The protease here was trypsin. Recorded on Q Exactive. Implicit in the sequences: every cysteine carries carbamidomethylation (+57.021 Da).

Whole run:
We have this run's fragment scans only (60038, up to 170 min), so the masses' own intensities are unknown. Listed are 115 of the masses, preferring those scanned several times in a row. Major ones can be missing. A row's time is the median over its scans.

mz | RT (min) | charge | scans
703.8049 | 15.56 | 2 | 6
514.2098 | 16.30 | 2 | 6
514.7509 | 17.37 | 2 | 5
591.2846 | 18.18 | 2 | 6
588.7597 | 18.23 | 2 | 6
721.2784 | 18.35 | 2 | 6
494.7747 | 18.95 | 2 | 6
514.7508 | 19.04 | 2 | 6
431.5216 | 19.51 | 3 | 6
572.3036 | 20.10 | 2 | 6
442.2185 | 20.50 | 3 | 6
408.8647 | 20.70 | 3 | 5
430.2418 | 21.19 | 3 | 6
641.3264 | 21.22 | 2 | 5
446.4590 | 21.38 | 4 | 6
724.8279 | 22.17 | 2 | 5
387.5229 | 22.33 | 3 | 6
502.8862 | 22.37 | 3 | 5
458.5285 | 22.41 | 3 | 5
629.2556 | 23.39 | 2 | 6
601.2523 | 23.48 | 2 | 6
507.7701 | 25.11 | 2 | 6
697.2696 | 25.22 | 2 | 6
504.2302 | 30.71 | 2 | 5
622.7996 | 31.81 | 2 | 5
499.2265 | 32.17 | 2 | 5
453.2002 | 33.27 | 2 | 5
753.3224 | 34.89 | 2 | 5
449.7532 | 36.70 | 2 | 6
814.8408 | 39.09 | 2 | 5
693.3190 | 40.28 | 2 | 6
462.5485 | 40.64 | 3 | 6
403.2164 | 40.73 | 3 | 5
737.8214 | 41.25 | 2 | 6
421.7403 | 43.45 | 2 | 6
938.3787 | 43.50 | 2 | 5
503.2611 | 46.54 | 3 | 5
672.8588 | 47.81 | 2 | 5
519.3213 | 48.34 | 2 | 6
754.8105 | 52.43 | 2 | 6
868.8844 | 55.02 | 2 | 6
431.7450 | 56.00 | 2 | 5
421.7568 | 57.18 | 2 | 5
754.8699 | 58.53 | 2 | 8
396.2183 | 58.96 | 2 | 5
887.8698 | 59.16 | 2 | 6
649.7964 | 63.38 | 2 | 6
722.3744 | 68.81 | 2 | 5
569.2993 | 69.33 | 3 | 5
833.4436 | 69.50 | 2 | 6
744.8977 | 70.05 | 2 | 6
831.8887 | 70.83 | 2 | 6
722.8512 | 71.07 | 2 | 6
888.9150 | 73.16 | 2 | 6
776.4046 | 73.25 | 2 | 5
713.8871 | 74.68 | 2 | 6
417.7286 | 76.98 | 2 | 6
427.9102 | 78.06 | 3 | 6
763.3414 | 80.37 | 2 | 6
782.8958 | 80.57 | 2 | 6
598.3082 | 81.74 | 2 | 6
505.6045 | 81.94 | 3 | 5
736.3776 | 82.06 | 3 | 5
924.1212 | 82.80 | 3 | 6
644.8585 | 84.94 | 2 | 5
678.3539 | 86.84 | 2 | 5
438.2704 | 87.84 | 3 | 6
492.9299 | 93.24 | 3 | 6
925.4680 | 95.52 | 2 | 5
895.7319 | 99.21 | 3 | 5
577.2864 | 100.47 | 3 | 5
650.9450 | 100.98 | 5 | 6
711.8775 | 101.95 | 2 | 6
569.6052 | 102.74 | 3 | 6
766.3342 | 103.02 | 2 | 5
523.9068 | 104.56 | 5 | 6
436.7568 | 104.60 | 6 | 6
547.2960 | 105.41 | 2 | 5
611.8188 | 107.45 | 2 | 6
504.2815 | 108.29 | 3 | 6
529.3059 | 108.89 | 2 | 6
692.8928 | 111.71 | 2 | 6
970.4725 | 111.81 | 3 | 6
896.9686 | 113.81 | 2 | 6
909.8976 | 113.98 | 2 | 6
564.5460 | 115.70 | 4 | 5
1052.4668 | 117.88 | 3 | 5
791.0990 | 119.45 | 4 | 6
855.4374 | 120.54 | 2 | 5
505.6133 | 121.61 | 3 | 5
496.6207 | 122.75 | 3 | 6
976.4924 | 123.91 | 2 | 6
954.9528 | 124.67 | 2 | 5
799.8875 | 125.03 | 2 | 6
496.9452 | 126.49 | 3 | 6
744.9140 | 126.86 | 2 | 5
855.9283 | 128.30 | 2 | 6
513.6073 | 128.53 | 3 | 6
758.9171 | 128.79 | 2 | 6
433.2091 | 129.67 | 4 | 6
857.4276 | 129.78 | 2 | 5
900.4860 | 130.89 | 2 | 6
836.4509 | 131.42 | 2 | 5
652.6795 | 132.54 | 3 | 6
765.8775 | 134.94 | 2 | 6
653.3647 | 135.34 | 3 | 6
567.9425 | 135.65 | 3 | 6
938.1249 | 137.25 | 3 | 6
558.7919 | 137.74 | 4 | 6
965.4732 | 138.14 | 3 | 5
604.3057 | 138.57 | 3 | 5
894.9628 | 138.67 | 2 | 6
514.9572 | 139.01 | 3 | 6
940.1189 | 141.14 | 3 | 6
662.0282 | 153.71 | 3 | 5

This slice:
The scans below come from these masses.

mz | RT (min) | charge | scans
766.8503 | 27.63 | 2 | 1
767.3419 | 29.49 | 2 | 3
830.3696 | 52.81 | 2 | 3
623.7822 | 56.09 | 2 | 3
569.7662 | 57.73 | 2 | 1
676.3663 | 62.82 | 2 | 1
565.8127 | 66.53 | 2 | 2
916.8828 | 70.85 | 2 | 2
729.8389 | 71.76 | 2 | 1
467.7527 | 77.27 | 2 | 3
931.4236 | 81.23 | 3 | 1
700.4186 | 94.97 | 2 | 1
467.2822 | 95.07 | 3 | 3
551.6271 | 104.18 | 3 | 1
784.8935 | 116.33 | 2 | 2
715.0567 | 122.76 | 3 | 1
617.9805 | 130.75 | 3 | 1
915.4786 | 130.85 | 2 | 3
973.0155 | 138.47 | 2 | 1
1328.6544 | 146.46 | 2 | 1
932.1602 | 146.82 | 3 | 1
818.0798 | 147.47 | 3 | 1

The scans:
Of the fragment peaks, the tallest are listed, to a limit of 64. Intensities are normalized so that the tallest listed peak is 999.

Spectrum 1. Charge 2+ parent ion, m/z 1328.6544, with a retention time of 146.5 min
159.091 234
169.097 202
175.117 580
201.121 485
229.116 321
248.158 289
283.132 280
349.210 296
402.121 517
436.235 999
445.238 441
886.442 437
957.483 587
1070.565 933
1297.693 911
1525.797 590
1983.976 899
Fragment matches:
248.158,y2 +TK
349.210,y3 +T
436.235,y4 +S
886.442,y8
957.483,y9 +A
1070.565,y10 +I
1297.693,y13 +GGI
1525.797,y15 +DL
402.121,b4
201.121,int. IS
229.116,int. DL
Possible peptides:
1) DDNGISASELQDLGGIIASSLYSTTK with an M+1 precursor (0.90)

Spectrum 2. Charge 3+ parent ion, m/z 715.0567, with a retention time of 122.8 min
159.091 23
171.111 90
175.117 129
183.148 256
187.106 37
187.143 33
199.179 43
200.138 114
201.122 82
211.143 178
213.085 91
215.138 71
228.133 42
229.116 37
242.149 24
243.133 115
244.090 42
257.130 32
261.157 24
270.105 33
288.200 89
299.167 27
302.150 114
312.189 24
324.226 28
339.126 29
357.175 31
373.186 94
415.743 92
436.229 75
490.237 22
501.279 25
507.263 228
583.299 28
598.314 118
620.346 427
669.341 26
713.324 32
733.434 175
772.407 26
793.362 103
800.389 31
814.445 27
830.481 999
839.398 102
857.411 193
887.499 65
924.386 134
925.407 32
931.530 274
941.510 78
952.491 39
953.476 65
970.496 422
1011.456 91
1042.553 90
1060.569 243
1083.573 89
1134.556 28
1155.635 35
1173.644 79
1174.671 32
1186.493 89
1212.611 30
Fragment matches:
175.117,y1 +R
436.229,y3 +NF
507.263,y4 +A
620.346,y5 +I
733.434,y6 +I
830.481,y7 +P
415.743,y7^2+
931.530,y8 +T
1060.569,y9 +E
1173.644,y10 +I
171.111,b2 +GL
302.150,b3 +M
373.186,b4 +A
501.279,b5 +K
857.411,b9
970.496,b10 +I
1083.573,b11 +I
1212.611,b12 +E
490.237,y4-NH3
1042.553,y9-H2O
1155.635,y10-H2O
839.398,b9-H2O
952.491,b10-H2O
953.476,b10-NH3
183.148,int. PI-CO
200.138,int. AK
201.122,int. SI
211.143,int. PI
213.085,int. PD
215.138,int. IE-CO
243.133,int. IE
270.105,int. PDG
299.167,int. IAN
312.189,int. TPI
324.226,int. PII
583.299,int. PDGSII
Possible peptides:
1) GLMAKPDGSIIETPIIANFR (0.99)

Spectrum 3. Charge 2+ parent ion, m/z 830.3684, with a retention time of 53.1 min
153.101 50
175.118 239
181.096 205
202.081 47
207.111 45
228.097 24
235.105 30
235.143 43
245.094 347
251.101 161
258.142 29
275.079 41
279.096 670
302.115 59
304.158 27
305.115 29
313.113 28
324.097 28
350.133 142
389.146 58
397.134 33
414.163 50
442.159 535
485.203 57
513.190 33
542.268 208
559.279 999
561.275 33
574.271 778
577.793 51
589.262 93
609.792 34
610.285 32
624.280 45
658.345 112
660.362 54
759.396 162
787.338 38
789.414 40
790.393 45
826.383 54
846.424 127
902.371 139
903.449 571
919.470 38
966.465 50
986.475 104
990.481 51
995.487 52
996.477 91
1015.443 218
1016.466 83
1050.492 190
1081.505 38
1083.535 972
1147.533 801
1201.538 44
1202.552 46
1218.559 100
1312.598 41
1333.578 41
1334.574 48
Fragment matches:
175.118,y1 +R
304.158,y2 +E
559.279,y5 +PAS
658.345,y6 +V
759.396,y7 +T
846.424,y8 +S
903.449,y9 +G
1050.492,y10 +M[Oxidation]
1147.533,y11 +P
574.271,y11^2+
1218.559,y12 +A
609.792,y12^2+
279.096,b2 +YD
442.159,b3 +Y
513.190,b4 +A
1083.535,y11-CH4SO
542.268,y11-CH4SO^2+
1201.538,y12-NH3
577.793,y12-CH4SO^2+
251.101,a2
414.163,a3
485.203,a4
207.111,int. YA-CO
235.105,int. YA
245.094,int. PM[Oxidation]
302.115,int. PM[Oxidation]G
350.133,int. DYA
389.146,int. PM[Oxidation]GS
589.262,int. PM[Oxidation]GSTV
Possible peptides:
1) YDYAPM[Oxidation]GSTVPASER (0.99)

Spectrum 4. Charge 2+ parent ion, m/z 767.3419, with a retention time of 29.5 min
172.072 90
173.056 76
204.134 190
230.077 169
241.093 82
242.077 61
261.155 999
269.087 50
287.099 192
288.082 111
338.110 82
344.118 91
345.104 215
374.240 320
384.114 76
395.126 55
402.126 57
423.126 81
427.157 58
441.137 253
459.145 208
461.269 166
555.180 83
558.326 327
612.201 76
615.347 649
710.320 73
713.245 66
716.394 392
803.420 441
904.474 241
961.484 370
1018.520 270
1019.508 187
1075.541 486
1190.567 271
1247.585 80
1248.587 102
Fragment matches:
204.134,y2 +GK
261.155,y3 +G
374.240,y4 +L
461.269,y5 +S
558.326,y6 +P
615.347,y7 +G
716.394,y8 +T
803.420,y9 +S
904.474,y10 +T
961.484,y11 +G
1018.520,y12 +G
1075.541,y13 +G
1190.567,y14 +D
1247.585,y15 +G
710.320,y17^2+ +GN[Deamidated]
172.072,b3 +GGG
287.099,b4 +N[Deamidated]
344.118,b5 +G
459.145,b6 +D
269.087,b4-H2O
441.137,b6-H2O
555.180,b8-H2O
612.201,b9-H2O
713.245,b10-H2O
173.056,int. GN[Deamidated]
230.077,int. GGN[Deamidated]
288.082,int. N[Deamidated]GD
345.104,int. GN[Deamidated]GD
1248.587,y15 isotope
Possible peptides:
1) GGGN[Deamidated]GDGGGTSTGPSLGGK (0.90)

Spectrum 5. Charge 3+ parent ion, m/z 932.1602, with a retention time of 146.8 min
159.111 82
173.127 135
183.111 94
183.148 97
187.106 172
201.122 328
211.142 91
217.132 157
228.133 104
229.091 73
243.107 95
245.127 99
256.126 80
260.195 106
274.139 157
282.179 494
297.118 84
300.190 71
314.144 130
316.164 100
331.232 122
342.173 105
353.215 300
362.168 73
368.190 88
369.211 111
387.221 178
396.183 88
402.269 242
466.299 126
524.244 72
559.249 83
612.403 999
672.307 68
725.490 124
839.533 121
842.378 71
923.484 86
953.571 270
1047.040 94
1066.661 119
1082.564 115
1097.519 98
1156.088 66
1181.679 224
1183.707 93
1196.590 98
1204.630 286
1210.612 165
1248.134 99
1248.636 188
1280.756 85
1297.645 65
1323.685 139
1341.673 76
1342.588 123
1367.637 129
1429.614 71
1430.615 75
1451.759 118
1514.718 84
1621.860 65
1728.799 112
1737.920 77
Fragment matches:
260.195,y2 +IK
331.232,y3 +A
402.269,y4 +A
612.403,y6 +PI
725.490,y7 +I
839.533,y8 +N
953.571,y9 +N
1066.661,y10 +I
1181.679,y11 +D
1280.756,y12 +V
1047.040,y19^2+
1082.564,y20^2+ +A
1156.088,y21^2+ +F
1204.630,y22^2+ +P
1248.134,y23^2+ +S
201.122,b2 +IS
300.190,b3 +V
387.221,b4 +S
1367.637,b13
1514.718,b14 +F
1728.799,b16 +VD
183.111,b2-H2O
282.179,b3-H2O
369.211,b4-H2O
173.127,a2
159.111,int. SV-CO
183.148,int. IP-CO
187.106,int. SV
211.142,int. IP
217.132,int. PF-CO
228.133,int. IN
229.091,int. NN
245.127,int. PF
256.126,int. SVS-H2O
274.139,int. SVS
316.164,int. PFA
342.173,int. INN
353.215,int. PIAA
362.168,int. FVD
466.299,int. PIAAI
559.249,int. PFANE
1248.636,y23^2+ isotope
Possible peptides:
1) ISVSPFANEIDTAFVDINNIPIAAIK and a sodium ion in place of a proton (+21.982 Da), position not fixed by the fragments (0.90)

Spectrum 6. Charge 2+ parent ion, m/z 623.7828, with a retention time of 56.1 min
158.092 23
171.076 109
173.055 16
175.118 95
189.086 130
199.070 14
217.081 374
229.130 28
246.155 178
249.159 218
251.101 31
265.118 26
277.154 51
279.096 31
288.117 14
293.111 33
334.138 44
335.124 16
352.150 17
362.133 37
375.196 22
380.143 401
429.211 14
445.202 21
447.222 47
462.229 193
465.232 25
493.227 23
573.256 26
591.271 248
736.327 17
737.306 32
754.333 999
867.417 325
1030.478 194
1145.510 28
Fragment matches:
175.118,y1 +R
246.155,y2 +A
375.196,y3 +E
462.229,y4 +S
591.271,y5 +E
754.333,y6 +Y
867.417,y7 +I
1030.478,y8 +Y
1145.510,y9 +D
573.256,y9^2+
217.081,b2 +TD
380.143,b3 +Y
493.227,b4 +I
158.092,y1-NH3
229.130,y2-NH3
445.202,y4-NH3
736.327,y6-H2O
737.306,y6-NH3
199.070,b2-H2O
362.133,b3-H2O
189.086,a2
352.150,a3
465.232,a4
249.159,int. YI-CO
251.101,int. DY-CO
265.118,int. YE-CO
277.154,int. YI
279.096,int. DY
288.117,int. SEA
293.111,int. YE
Possible peptides:
1) TDYIYESEAR (0.99)

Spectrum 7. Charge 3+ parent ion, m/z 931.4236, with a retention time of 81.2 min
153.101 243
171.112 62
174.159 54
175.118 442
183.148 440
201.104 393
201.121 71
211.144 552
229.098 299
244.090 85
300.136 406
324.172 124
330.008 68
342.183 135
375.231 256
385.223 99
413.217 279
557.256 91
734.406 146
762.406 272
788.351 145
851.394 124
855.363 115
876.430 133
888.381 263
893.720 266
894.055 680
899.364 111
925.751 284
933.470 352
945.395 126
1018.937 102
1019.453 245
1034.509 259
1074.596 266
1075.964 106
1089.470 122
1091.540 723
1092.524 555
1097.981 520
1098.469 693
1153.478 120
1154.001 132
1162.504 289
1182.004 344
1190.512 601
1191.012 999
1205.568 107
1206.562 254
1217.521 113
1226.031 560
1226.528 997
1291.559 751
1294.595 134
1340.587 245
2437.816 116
Fragment matches:
175.118,y1 +R
375.231,y3 +SL
762.406,y8
933.470,y10 +GN
1034.509,y11 +T
1091.540,y12 +G
945.395,y20^2+
1018.937,y21^2+ +F
1097.981,y23^2+ +GT
1190.512,y25^2+ +GQ
1226.031,y26^2+ +A
1291.559,y27^2+ +M
893.720,y28^3+ +P
211.144,b2 +LP
342.183,b3 +M
413.217,b4 +A
1089.470,y23-NH3^2+
1153.478,y24-NH3^2+
1182.004,y25-NH3^2+
1217.521,y26-NH3^2+
324.172,b3-H2O
183.148,a2
385.223,a4
925.751,parent-NH3^3+
201.104,int. PM-CO
201.121,int. SL
229.098,int. PM
300.136,int. PMA
894.055,y28^3+ isotope
1191.012,y25^2+ isotope
1226.528,y26^2+ isotope
Possible peptides:
1) LPMAGQGTFSTQGNSSDGTGNGGSSVSLR + a sodium ion in place of a proton (+21.982 Da) (site open) (0.40)

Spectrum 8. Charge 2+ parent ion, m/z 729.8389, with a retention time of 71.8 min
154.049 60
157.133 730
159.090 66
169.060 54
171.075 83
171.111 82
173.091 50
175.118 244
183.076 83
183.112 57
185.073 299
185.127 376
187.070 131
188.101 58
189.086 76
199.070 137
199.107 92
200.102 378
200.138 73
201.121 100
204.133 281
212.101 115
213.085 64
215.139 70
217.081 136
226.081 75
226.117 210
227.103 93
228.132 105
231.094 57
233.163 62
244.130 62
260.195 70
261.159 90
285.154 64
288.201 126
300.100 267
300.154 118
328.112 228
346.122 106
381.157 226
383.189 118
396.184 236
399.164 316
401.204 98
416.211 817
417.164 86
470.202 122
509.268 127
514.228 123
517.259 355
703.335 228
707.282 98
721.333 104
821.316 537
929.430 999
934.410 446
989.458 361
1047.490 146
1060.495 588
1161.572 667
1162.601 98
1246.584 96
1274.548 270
Fragment matches:
204.133,y2 +GK
416.211,y4 +PD
517.259,y5 +T
703.335,y6 +W
929.430,y8 +PE
1274.548,y11 +DTE
185.127,b2 +AI
300.154,b3 +D
401.204,b4 +T
383.189,b4-H2O
157.133,a2
328.112,int. DTE-H2O
346.122,int. DTE
514.228,int. PEWT
159.090,W immonium
Possible peptides:
1) AIDTEPEWTPDGK (0.99)

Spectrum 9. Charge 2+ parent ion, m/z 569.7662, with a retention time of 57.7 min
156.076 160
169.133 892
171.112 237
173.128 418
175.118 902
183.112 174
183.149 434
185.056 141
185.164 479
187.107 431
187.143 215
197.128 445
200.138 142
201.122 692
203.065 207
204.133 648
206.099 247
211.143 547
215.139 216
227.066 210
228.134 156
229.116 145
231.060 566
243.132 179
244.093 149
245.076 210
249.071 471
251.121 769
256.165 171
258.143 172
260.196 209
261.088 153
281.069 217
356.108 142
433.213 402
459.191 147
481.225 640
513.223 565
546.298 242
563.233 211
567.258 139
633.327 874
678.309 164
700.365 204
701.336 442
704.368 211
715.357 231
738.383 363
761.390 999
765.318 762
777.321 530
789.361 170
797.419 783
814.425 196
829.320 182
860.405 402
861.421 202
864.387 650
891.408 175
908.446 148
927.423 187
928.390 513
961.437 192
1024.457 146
Fragment matches:
175.118,y1 +R
433.213,y4 +SGN
546.298,y5 +L
633.327,y6 +S
704.368,y7 +A
761.390,y8 +G
908.446,y9 +F
231.060,b2 +DD
203.065,a2
258.143,int. LSG
Possible peptides:
1) DDFGASLSGNR (0.90)

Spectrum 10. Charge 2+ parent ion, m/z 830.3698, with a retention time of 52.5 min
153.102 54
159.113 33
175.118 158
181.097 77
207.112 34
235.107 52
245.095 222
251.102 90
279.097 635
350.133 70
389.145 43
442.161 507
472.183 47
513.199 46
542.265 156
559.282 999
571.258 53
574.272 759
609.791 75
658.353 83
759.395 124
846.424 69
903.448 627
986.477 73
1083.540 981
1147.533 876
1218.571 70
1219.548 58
Same precursor as scan 3. Shared peaks include scan 3's y6, y7, y8, y9, y11, y11^2+, y12 and y12^2+.
Fragment matches:
175.118,y1 +R
559.282,y5
658.353,y6 +V
759.395,y7 +T
846.424,y8 +S
903.448,y9 +G
1147.533,y11 +PM[Oxidation]
574.272,y11^2+
1218.571,y12 +A
609.791,y12^2+
279.097,b2 +YD
442.161,b3 +Y
513.199,b4 +A
1083.540,y11-CH4SO
251.102,a2
207.112,int. YA-CO
235.107,int. YA
245.095,int. PM[Oxidation]
350.133,int. DYA
389.145,int. PM[Oxidation]GS
Possible peptides:
1) YDYAPM[Oxidation]GSTVPASER (0.99)

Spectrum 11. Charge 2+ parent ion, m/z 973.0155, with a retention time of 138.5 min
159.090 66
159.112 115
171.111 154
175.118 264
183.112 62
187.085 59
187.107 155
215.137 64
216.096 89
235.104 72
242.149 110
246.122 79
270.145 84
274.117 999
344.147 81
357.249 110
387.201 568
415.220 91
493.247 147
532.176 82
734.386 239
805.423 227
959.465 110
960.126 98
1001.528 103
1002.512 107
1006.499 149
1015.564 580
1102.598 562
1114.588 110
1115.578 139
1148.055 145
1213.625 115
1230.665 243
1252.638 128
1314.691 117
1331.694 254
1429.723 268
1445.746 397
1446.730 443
Fragment matches:
175.118,y1 +R
493.247,y4 +GFN
734.386,y7 +AGL
805.423,y8 +A
1015.564,y10 +PI
1102.598,y11 +S
1230.665,y12 +Q
1331.694,y13 +T
1445.746,y14 +N
274.117,b2 +SW
387.201,b3 +L
1213.625,y12-NH3
1314.691,y13-NH3
246.122,a2
171.111,int. GL
216.096,int. NT
242.149,int. AGL
159.090,W immonium
Possible peptides:
1) SWLINTQSPIAAGLGFNR (0.99)

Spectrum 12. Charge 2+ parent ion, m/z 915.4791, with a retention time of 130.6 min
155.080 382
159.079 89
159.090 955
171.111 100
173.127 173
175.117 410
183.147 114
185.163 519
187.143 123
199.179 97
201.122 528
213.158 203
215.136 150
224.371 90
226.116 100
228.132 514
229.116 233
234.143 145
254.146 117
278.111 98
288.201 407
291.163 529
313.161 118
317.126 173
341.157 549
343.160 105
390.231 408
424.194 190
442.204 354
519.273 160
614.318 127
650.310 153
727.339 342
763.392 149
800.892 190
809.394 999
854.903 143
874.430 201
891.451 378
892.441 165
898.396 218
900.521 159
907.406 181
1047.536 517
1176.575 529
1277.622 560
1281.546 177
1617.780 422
Fragment matches:
234.143,y2 +SK
291.163,y3 +G
390.231,y4 +V
519.273,y5 +E
650.310,y6 +M
763.392,y7 +L
891.451,y8 +Q
1047.536,y10 +GV
1176.575,y11 +E
1277.622,y12 +T
1617.780,y15 +PGW
809.394,y15^2+
213.158,b2 +VI
874.430,y8-NH3
185.163,a2
155.080,int. PG
201.122,int. EV-CO
228.132,int. VQ
229.116,int. EV
341.157,int. PGW
442.204,int. PGWT
159.090,W immonium
Possible peptides:
1) VIPGWTEGVQLMEVGSK (0.99)

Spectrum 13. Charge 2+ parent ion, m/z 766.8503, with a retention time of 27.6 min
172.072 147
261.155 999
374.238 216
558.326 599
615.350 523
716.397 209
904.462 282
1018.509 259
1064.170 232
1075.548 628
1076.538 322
Compared with scan 4, this peptide measures about 0.98 Da lighter. Shared peaks include scan 4's y3, y4, y6, y7, y8, y10, y12 and y13.
Fragment matches:
261.155,y3 +GGK
374.238,y4 +L
558.326,y6 +PS
615.350,y7 +G
716.397,y8 +T
904.462,y10 +TS
1018.509,y12 +GG
1075.548,y13 +G
172.072,b3 +GGG
Possible peptides:
1) GGGNGDGGGTSTGPSLGGK (0.99)

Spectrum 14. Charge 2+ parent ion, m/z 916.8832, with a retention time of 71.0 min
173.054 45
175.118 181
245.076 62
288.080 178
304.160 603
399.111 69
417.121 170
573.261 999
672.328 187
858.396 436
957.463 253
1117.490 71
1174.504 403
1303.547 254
Fragment matches:
175.118,y1 +R
304.160,y2 +E
573.261,y5 +PGD
672.328,y6 +V
858.396,y8 +GE
957.463,y9 +V
1117.490,y10 +C
1174.504,y11 +G
1303.547,y12 +E
173.054,b2 +DG
288.080,b3 +D
417.121,b4 +E
399.111,b4-H2O
245.076,int. DE
Possible peptides:
1) DGDELEGCVGEVPGDER (0.99)

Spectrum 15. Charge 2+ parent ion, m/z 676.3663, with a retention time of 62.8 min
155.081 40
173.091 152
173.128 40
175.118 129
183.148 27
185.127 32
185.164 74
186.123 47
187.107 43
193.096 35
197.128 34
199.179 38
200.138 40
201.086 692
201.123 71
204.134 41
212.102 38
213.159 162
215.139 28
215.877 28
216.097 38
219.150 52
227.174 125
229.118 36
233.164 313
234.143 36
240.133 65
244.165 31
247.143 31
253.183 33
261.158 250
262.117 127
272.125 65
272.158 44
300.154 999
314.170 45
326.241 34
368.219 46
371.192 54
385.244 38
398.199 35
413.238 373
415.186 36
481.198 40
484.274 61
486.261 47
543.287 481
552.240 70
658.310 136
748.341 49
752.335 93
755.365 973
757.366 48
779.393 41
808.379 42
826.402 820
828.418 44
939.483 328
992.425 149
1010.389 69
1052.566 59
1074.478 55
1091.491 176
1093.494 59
Fragment matches:
204.134,y2 +GK
486.261,y5 +PNA
543.287,y6 +G
658.310,y7 +D
755.365,y8 +P
826.402,y9 +A
939.483,y10 +I
1052.566,y11 +L
201.086,b2 +AE
300.154,b3 +V
413.238,b4 +L
186.123,y2-H2O
187.107,y2-NH3
173.091,a2
272.158,a3
385.244,a4
155.081,int. GP
185.127,int. IA
185.164,int. VL-CO
199.179,int. LI-CO
201.123,int. EV-CO
212.102,int. PN
213.159,int. VL
227.174,int. LI
229.118,int. EV
326.241,int. VLI
552.240,int. PDGPNA
Possible peptides:
1) AEVLIAPDGPNAGK (0.99)

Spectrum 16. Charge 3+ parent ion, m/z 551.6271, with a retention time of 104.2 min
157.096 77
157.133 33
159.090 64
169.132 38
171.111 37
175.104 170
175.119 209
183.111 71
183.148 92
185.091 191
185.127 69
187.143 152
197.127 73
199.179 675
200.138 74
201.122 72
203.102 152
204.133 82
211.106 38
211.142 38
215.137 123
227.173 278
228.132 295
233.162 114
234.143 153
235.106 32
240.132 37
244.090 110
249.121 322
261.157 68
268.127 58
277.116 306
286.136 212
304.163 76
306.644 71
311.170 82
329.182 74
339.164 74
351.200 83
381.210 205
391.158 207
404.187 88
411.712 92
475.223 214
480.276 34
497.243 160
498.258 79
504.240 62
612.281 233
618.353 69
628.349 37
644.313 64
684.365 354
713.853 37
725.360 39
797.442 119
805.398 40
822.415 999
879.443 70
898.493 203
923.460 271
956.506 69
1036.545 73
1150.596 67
Fragment matches:
175.119,y1 +R
404.187,y3 +ND
475.223,y4 +A
612.281,y5 +H
306.644,y5^2+
725.360,y6 +L
822.415,y7 +P
411.712,y7^2+
923.460,y8 +T
1036.545,y9 +L
1150.596,y10 +N
713.853,y12^2+ +FE
227.173,b2 +IL
805.398,y7-NH3
199.179,a2
311.170,int. NLT-H2O
329.182,int. NLT
391.158,int. FEN
504.240,int. LFEN
Possible peptides:
1) ILFENLTPLHANDR (0.90)

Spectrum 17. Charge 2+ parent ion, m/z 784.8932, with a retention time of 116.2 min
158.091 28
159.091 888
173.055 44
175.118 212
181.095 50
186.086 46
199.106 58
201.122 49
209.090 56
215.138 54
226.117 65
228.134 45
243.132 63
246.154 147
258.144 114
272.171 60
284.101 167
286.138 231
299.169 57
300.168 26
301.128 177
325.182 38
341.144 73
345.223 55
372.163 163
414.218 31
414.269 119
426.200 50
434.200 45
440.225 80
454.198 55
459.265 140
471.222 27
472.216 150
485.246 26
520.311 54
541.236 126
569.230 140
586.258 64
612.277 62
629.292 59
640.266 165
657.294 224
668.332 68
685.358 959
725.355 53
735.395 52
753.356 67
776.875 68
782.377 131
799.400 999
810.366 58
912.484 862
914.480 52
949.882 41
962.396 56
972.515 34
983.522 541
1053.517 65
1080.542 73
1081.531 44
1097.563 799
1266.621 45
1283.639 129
Fragment matches:
175.118,y1 +R
246.154,y2 +A
345.223,y3 +V
459.265,y4 +N
685.358,y6 +PE
799.400,y7 +N
912.484,y8 +I
983.522,y9 +A
1097.563,y10 +N
1283.639,y11 +W
173.055,b2 +DG
286.138,b3 +L
472.216,b4 +W
586.258,b5 +N
657.294,b6 +A
158.091,y1-NH3
668.332,y6-NH3
782.377,y7-NH3
1080.542,y10-NH3
1266.621,y11-NH3
569.230,b5-NH3
640.266,b6-NH3
753.356,b7-NH3
258.144,a3
186.086,int. NA
228.134,int. IN
272.171,int. LW-CO
299.169,int. NAI
300.168,int. LW
301.128,int. WN
325.182,int. INP
341.144,int. NPE
372.163,int. WNA
485.246,int. LWNA
159.091,W immonium
Possible peptides:
1) DGLWNAINPENVAR (0.99)

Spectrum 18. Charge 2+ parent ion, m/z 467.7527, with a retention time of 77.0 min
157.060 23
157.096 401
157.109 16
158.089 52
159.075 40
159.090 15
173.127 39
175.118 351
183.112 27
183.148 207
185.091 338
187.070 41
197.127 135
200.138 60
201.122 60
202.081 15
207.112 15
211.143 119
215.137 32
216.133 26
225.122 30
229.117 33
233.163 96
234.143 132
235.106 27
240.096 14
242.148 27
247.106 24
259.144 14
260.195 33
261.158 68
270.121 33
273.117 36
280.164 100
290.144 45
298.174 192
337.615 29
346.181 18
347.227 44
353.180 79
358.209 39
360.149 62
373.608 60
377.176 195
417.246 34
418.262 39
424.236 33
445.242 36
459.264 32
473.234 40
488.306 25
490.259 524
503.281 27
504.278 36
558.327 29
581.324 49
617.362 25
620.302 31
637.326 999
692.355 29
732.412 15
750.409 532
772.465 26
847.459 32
Fragment matches:
175.118,y1 +R
290.144,y2 +D
377.176,y3 +S
490.259,y4 +L
637.326,y5 +F
750.409,y6 +L
847.459,y7 +P
424.236,y7^2+
185.091,b2 +SP
298.174,b3 +L
445.242,b4 +F
558.327,b5 +L
157.109,y1-H2O
158.089,y1-NH3
273.117,y2-NH3
360.149,y3-NH3
473.234,y4-NH3
620.302,y5-NH3
280.164,b3-H2O
157.096,a2
417.246,a4
173.127,int. LS-CO
183.112,int. LS-H2O
183.148,int. PL-CO
201.122,int. LS
211.143,int. PL
233.163,int. LF-CO
261.158,int. LF
358.209,int. PLF
Possible peptides:
1) SPLFLSDR (0.99)

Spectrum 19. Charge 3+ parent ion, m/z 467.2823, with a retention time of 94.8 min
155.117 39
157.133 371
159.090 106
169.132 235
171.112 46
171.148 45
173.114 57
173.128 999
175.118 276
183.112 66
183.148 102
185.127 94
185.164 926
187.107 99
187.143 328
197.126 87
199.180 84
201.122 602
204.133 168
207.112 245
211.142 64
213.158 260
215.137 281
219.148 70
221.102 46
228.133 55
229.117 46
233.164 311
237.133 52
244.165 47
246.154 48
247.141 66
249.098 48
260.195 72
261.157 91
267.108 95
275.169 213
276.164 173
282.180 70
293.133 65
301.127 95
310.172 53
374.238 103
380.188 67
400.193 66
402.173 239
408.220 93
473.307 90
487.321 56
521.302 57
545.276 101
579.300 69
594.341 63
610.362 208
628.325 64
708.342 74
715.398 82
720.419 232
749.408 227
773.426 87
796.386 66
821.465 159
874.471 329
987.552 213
Fragment matches:
204.133,y2 +GK
275.169,y3 +A
374.238,y4 +V
473.307,y5 +V
610.362,y6 +H
773.426,y7 +Y
874.471,y8 +T
987.552,y9 +L
594.341,y11^2+ +SI
213.158,b2 +LV
187.107,y2-NH3
282.180,b3-H2O
185.164,a2
228.133,int. VAG
400.193,int. YHV
402.173,int. TYH
Possible peptides:
1) LVSILTYHVVAGK (0.99)

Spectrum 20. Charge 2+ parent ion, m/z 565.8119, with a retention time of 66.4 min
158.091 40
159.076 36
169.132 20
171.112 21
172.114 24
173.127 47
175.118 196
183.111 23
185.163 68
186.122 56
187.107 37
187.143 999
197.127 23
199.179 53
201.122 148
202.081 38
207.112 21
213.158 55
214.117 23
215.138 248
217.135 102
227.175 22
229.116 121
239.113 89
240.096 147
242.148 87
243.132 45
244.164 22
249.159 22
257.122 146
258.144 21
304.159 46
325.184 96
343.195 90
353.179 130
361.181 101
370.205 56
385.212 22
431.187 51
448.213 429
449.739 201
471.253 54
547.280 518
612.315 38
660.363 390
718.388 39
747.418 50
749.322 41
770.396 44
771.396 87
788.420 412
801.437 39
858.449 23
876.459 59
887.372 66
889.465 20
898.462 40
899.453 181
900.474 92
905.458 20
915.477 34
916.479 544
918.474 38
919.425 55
Fragment matches:
175.118,y1 +R
304.159,y2 +E
361.181,y3 +G
448.213,y4 +S
547.280,y5 +V
660.363,y6 +I
788.420,y7 +Q
916.479,y8 +Q
215.138,b2 +TI
343.195,b3 +Q
471.253,b4 +Q
158.091,y1-NH3
431.187,y4-NH3
771.396,y7-NH3
898.462,y8-H2O
899.453,y8-NH3
449.739,y8-H2O^2+
197.127,b2-H2O
325.184,b3-H2O
187.143,a2
185.163,int. IV-CO
187.107,int. VS
213.158,int. IV
242.148,int. IQ
257.122,int. QQ
370.205,int. IQQ
Possible peptides:
1) TIQQIVSGER (0.99)

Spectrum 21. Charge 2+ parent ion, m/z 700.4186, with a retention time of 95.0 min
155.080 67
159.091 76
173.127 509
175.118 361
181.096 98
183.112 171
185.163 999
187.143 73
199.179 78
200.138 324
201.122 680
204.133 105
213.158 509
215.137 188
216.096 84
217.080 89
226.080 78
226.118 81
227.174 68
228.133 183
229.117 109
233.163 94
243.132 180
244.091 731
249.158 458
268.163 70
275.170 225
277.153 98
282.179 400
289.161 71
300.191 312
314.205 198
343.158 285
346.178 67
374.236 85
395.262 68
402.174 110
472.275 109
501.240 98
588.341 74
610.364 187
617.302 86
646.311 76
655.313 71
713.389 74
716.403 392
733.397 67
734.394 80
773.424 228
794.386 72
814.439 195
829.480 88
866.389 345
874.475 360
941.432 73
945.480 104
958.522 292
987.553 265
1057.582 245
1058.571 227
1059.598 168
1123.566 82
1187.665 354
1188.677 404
The same neutral mass as scan 19, in a different charge state and at about the same time. Recurring here: that scan's b2, y2, y3, y4, y6, y7, y8 and y9.
Fragment matches:
204.133,y2 +GK
275.170,y3 +A
374.236,y4 +V
610.364,y6 +HV
773.424,y7 +Y
874.475,y8 +T
987.553,y9 +L
1187.665,y11 +SI
213.158,b2 +LV
300.191,b3 +S
282.179,b3-H2O
395.262,b4-H2O
185.163,a2
228.133,int. VAG
314.205,int. SIL
402.174,int. TYH
501.240,int. TYHV
1188.677,y11 isotope
Possible peptides:
1) LVSILTYHVVAGK (0.99)

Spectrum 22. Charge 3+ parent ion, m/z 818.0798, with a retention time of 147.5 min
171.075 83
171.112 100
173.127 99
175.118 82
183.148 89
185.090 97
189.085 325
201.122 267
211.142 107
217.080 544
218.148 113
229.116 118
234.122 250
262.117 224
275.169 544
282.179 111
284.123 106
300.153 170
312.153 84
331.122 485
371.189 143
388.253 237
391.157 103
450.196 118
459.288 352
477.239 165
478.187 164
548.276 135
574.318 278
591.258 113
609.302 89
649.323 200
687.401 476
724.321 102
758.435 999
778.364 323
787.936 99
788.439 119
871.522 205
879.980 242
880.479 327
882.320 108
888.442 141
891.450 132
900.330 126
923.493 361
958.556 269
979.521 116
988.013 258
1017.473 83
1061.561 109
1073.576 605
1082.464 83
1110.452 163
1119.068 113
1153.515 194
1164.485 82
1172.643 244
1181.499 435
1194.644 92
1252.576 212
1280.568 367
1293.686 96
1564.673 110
Fragment matches: -
Possible peptides: no peptide assigned

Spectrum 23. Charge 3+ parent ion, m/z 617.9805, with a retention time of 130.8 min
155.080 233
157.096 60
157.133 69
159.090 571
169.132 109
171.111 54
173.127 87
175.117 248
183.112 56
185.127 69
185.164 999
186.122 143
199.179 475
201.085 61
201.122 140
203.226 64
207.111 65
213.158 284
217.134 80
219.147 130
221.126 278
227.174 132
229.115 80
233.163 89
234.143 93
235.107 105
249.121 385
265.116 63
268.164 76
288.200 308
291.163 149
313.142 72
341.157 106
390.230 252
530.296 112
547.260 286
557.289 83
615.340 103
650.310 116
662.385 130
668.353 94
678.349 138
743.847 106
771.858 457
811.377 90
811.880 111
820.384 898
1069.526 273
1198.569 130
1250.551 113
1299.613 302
Compared with scan 12, this peptide measures about 21.98 Da heavier. The peaks in common include scan 12's b2, y2, y3 and y4. Moved by the same mass, divided by the ion's charge: scan 12's y10 to 1069.526, y11 to 1198.569, y12 to 1299.613, y15^2+ to 820.384.
Fragment matches:
234.143,y2 +SK
291.163,y3 +G
390.230,y4 +V
1069.526,y10
1198.569,y11 +E
1299.613,y12 +T
650.310,y12^2+
771.858,y14^2+ +GW
820.384,y15^2+ +P
547.260,y15^3+
213.158,b2 +VI
811.377,y15-H2O^2+
811.880,y15-NH3^2+
185.164,a2
155.080,int. PG
157.096,int. GV
268.164,int. IPG
341.157,int. PGW
159.090,W immonium
Possible peptides:
1) VIPGWTEGVQLMEVGSK and a sodium ion in place of a proton (+21.982 Da), position not fixed by the fragments (0.90)

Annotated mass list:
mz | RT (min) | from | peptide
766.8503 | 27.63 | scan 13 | GGGNGDGGGTSTGPSLGGK
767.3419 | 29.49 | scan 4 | GGGN[Deamidated]GDGGGTSTGPSLGGK
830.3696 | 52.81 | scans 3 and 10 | YDYAPM[Oxidation]GSTVPASER
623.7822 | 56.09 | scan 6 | TDYIYESEAR
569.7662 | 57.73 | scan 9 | DDFGASLSGNR
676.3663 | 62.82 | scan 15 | AEVLIAPDGPNAGK
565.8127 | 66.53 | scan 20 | TIQQIVSGER
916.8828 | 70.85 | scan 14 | DGDELEGCVGEVPGDER
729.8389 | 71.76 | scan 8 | AIDTEPEWTPDGK
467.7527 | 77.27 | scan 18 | SPLFLSDR
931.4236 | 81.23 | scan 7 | LPMAGQGTFSTQGNSSDGTGNGGSSVSLR with a sodium ion in place of a proton (+21.982 Da) (unlocalised) (only a guess)
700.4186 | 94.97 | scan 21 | LVSILTYHVVAGK
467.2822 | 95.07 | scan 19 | LVSILTYHVVAGK
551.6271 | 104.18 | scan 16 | ILFENLTPLHANDR
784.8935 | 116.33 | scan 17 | DGLWNAINPENVAR
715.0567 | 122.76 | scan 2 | GLMAKPDGSIIETPIIANFR
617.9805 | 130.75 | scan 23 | VIPGWTEGVQLMEVGSK and a sodium ion in place of a proton (+21.982 Da), position not fixed by the fragments
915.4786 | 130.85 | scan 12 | VIPGWTEGVQLMEVGSK
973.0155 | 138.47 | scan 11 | SWLINTQSPIAAGLGFNR
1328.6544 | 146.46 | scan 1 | DDNGISASELQDLGGIIASSLYSTTK with an M+1 precursor
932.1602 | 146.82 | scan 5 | ISVSPFANEIDTAFVDINNIPIAAIK with a sodium ion in place of a proton (+21.982 Da) (unlocalised)
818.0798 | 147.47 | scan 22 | unknown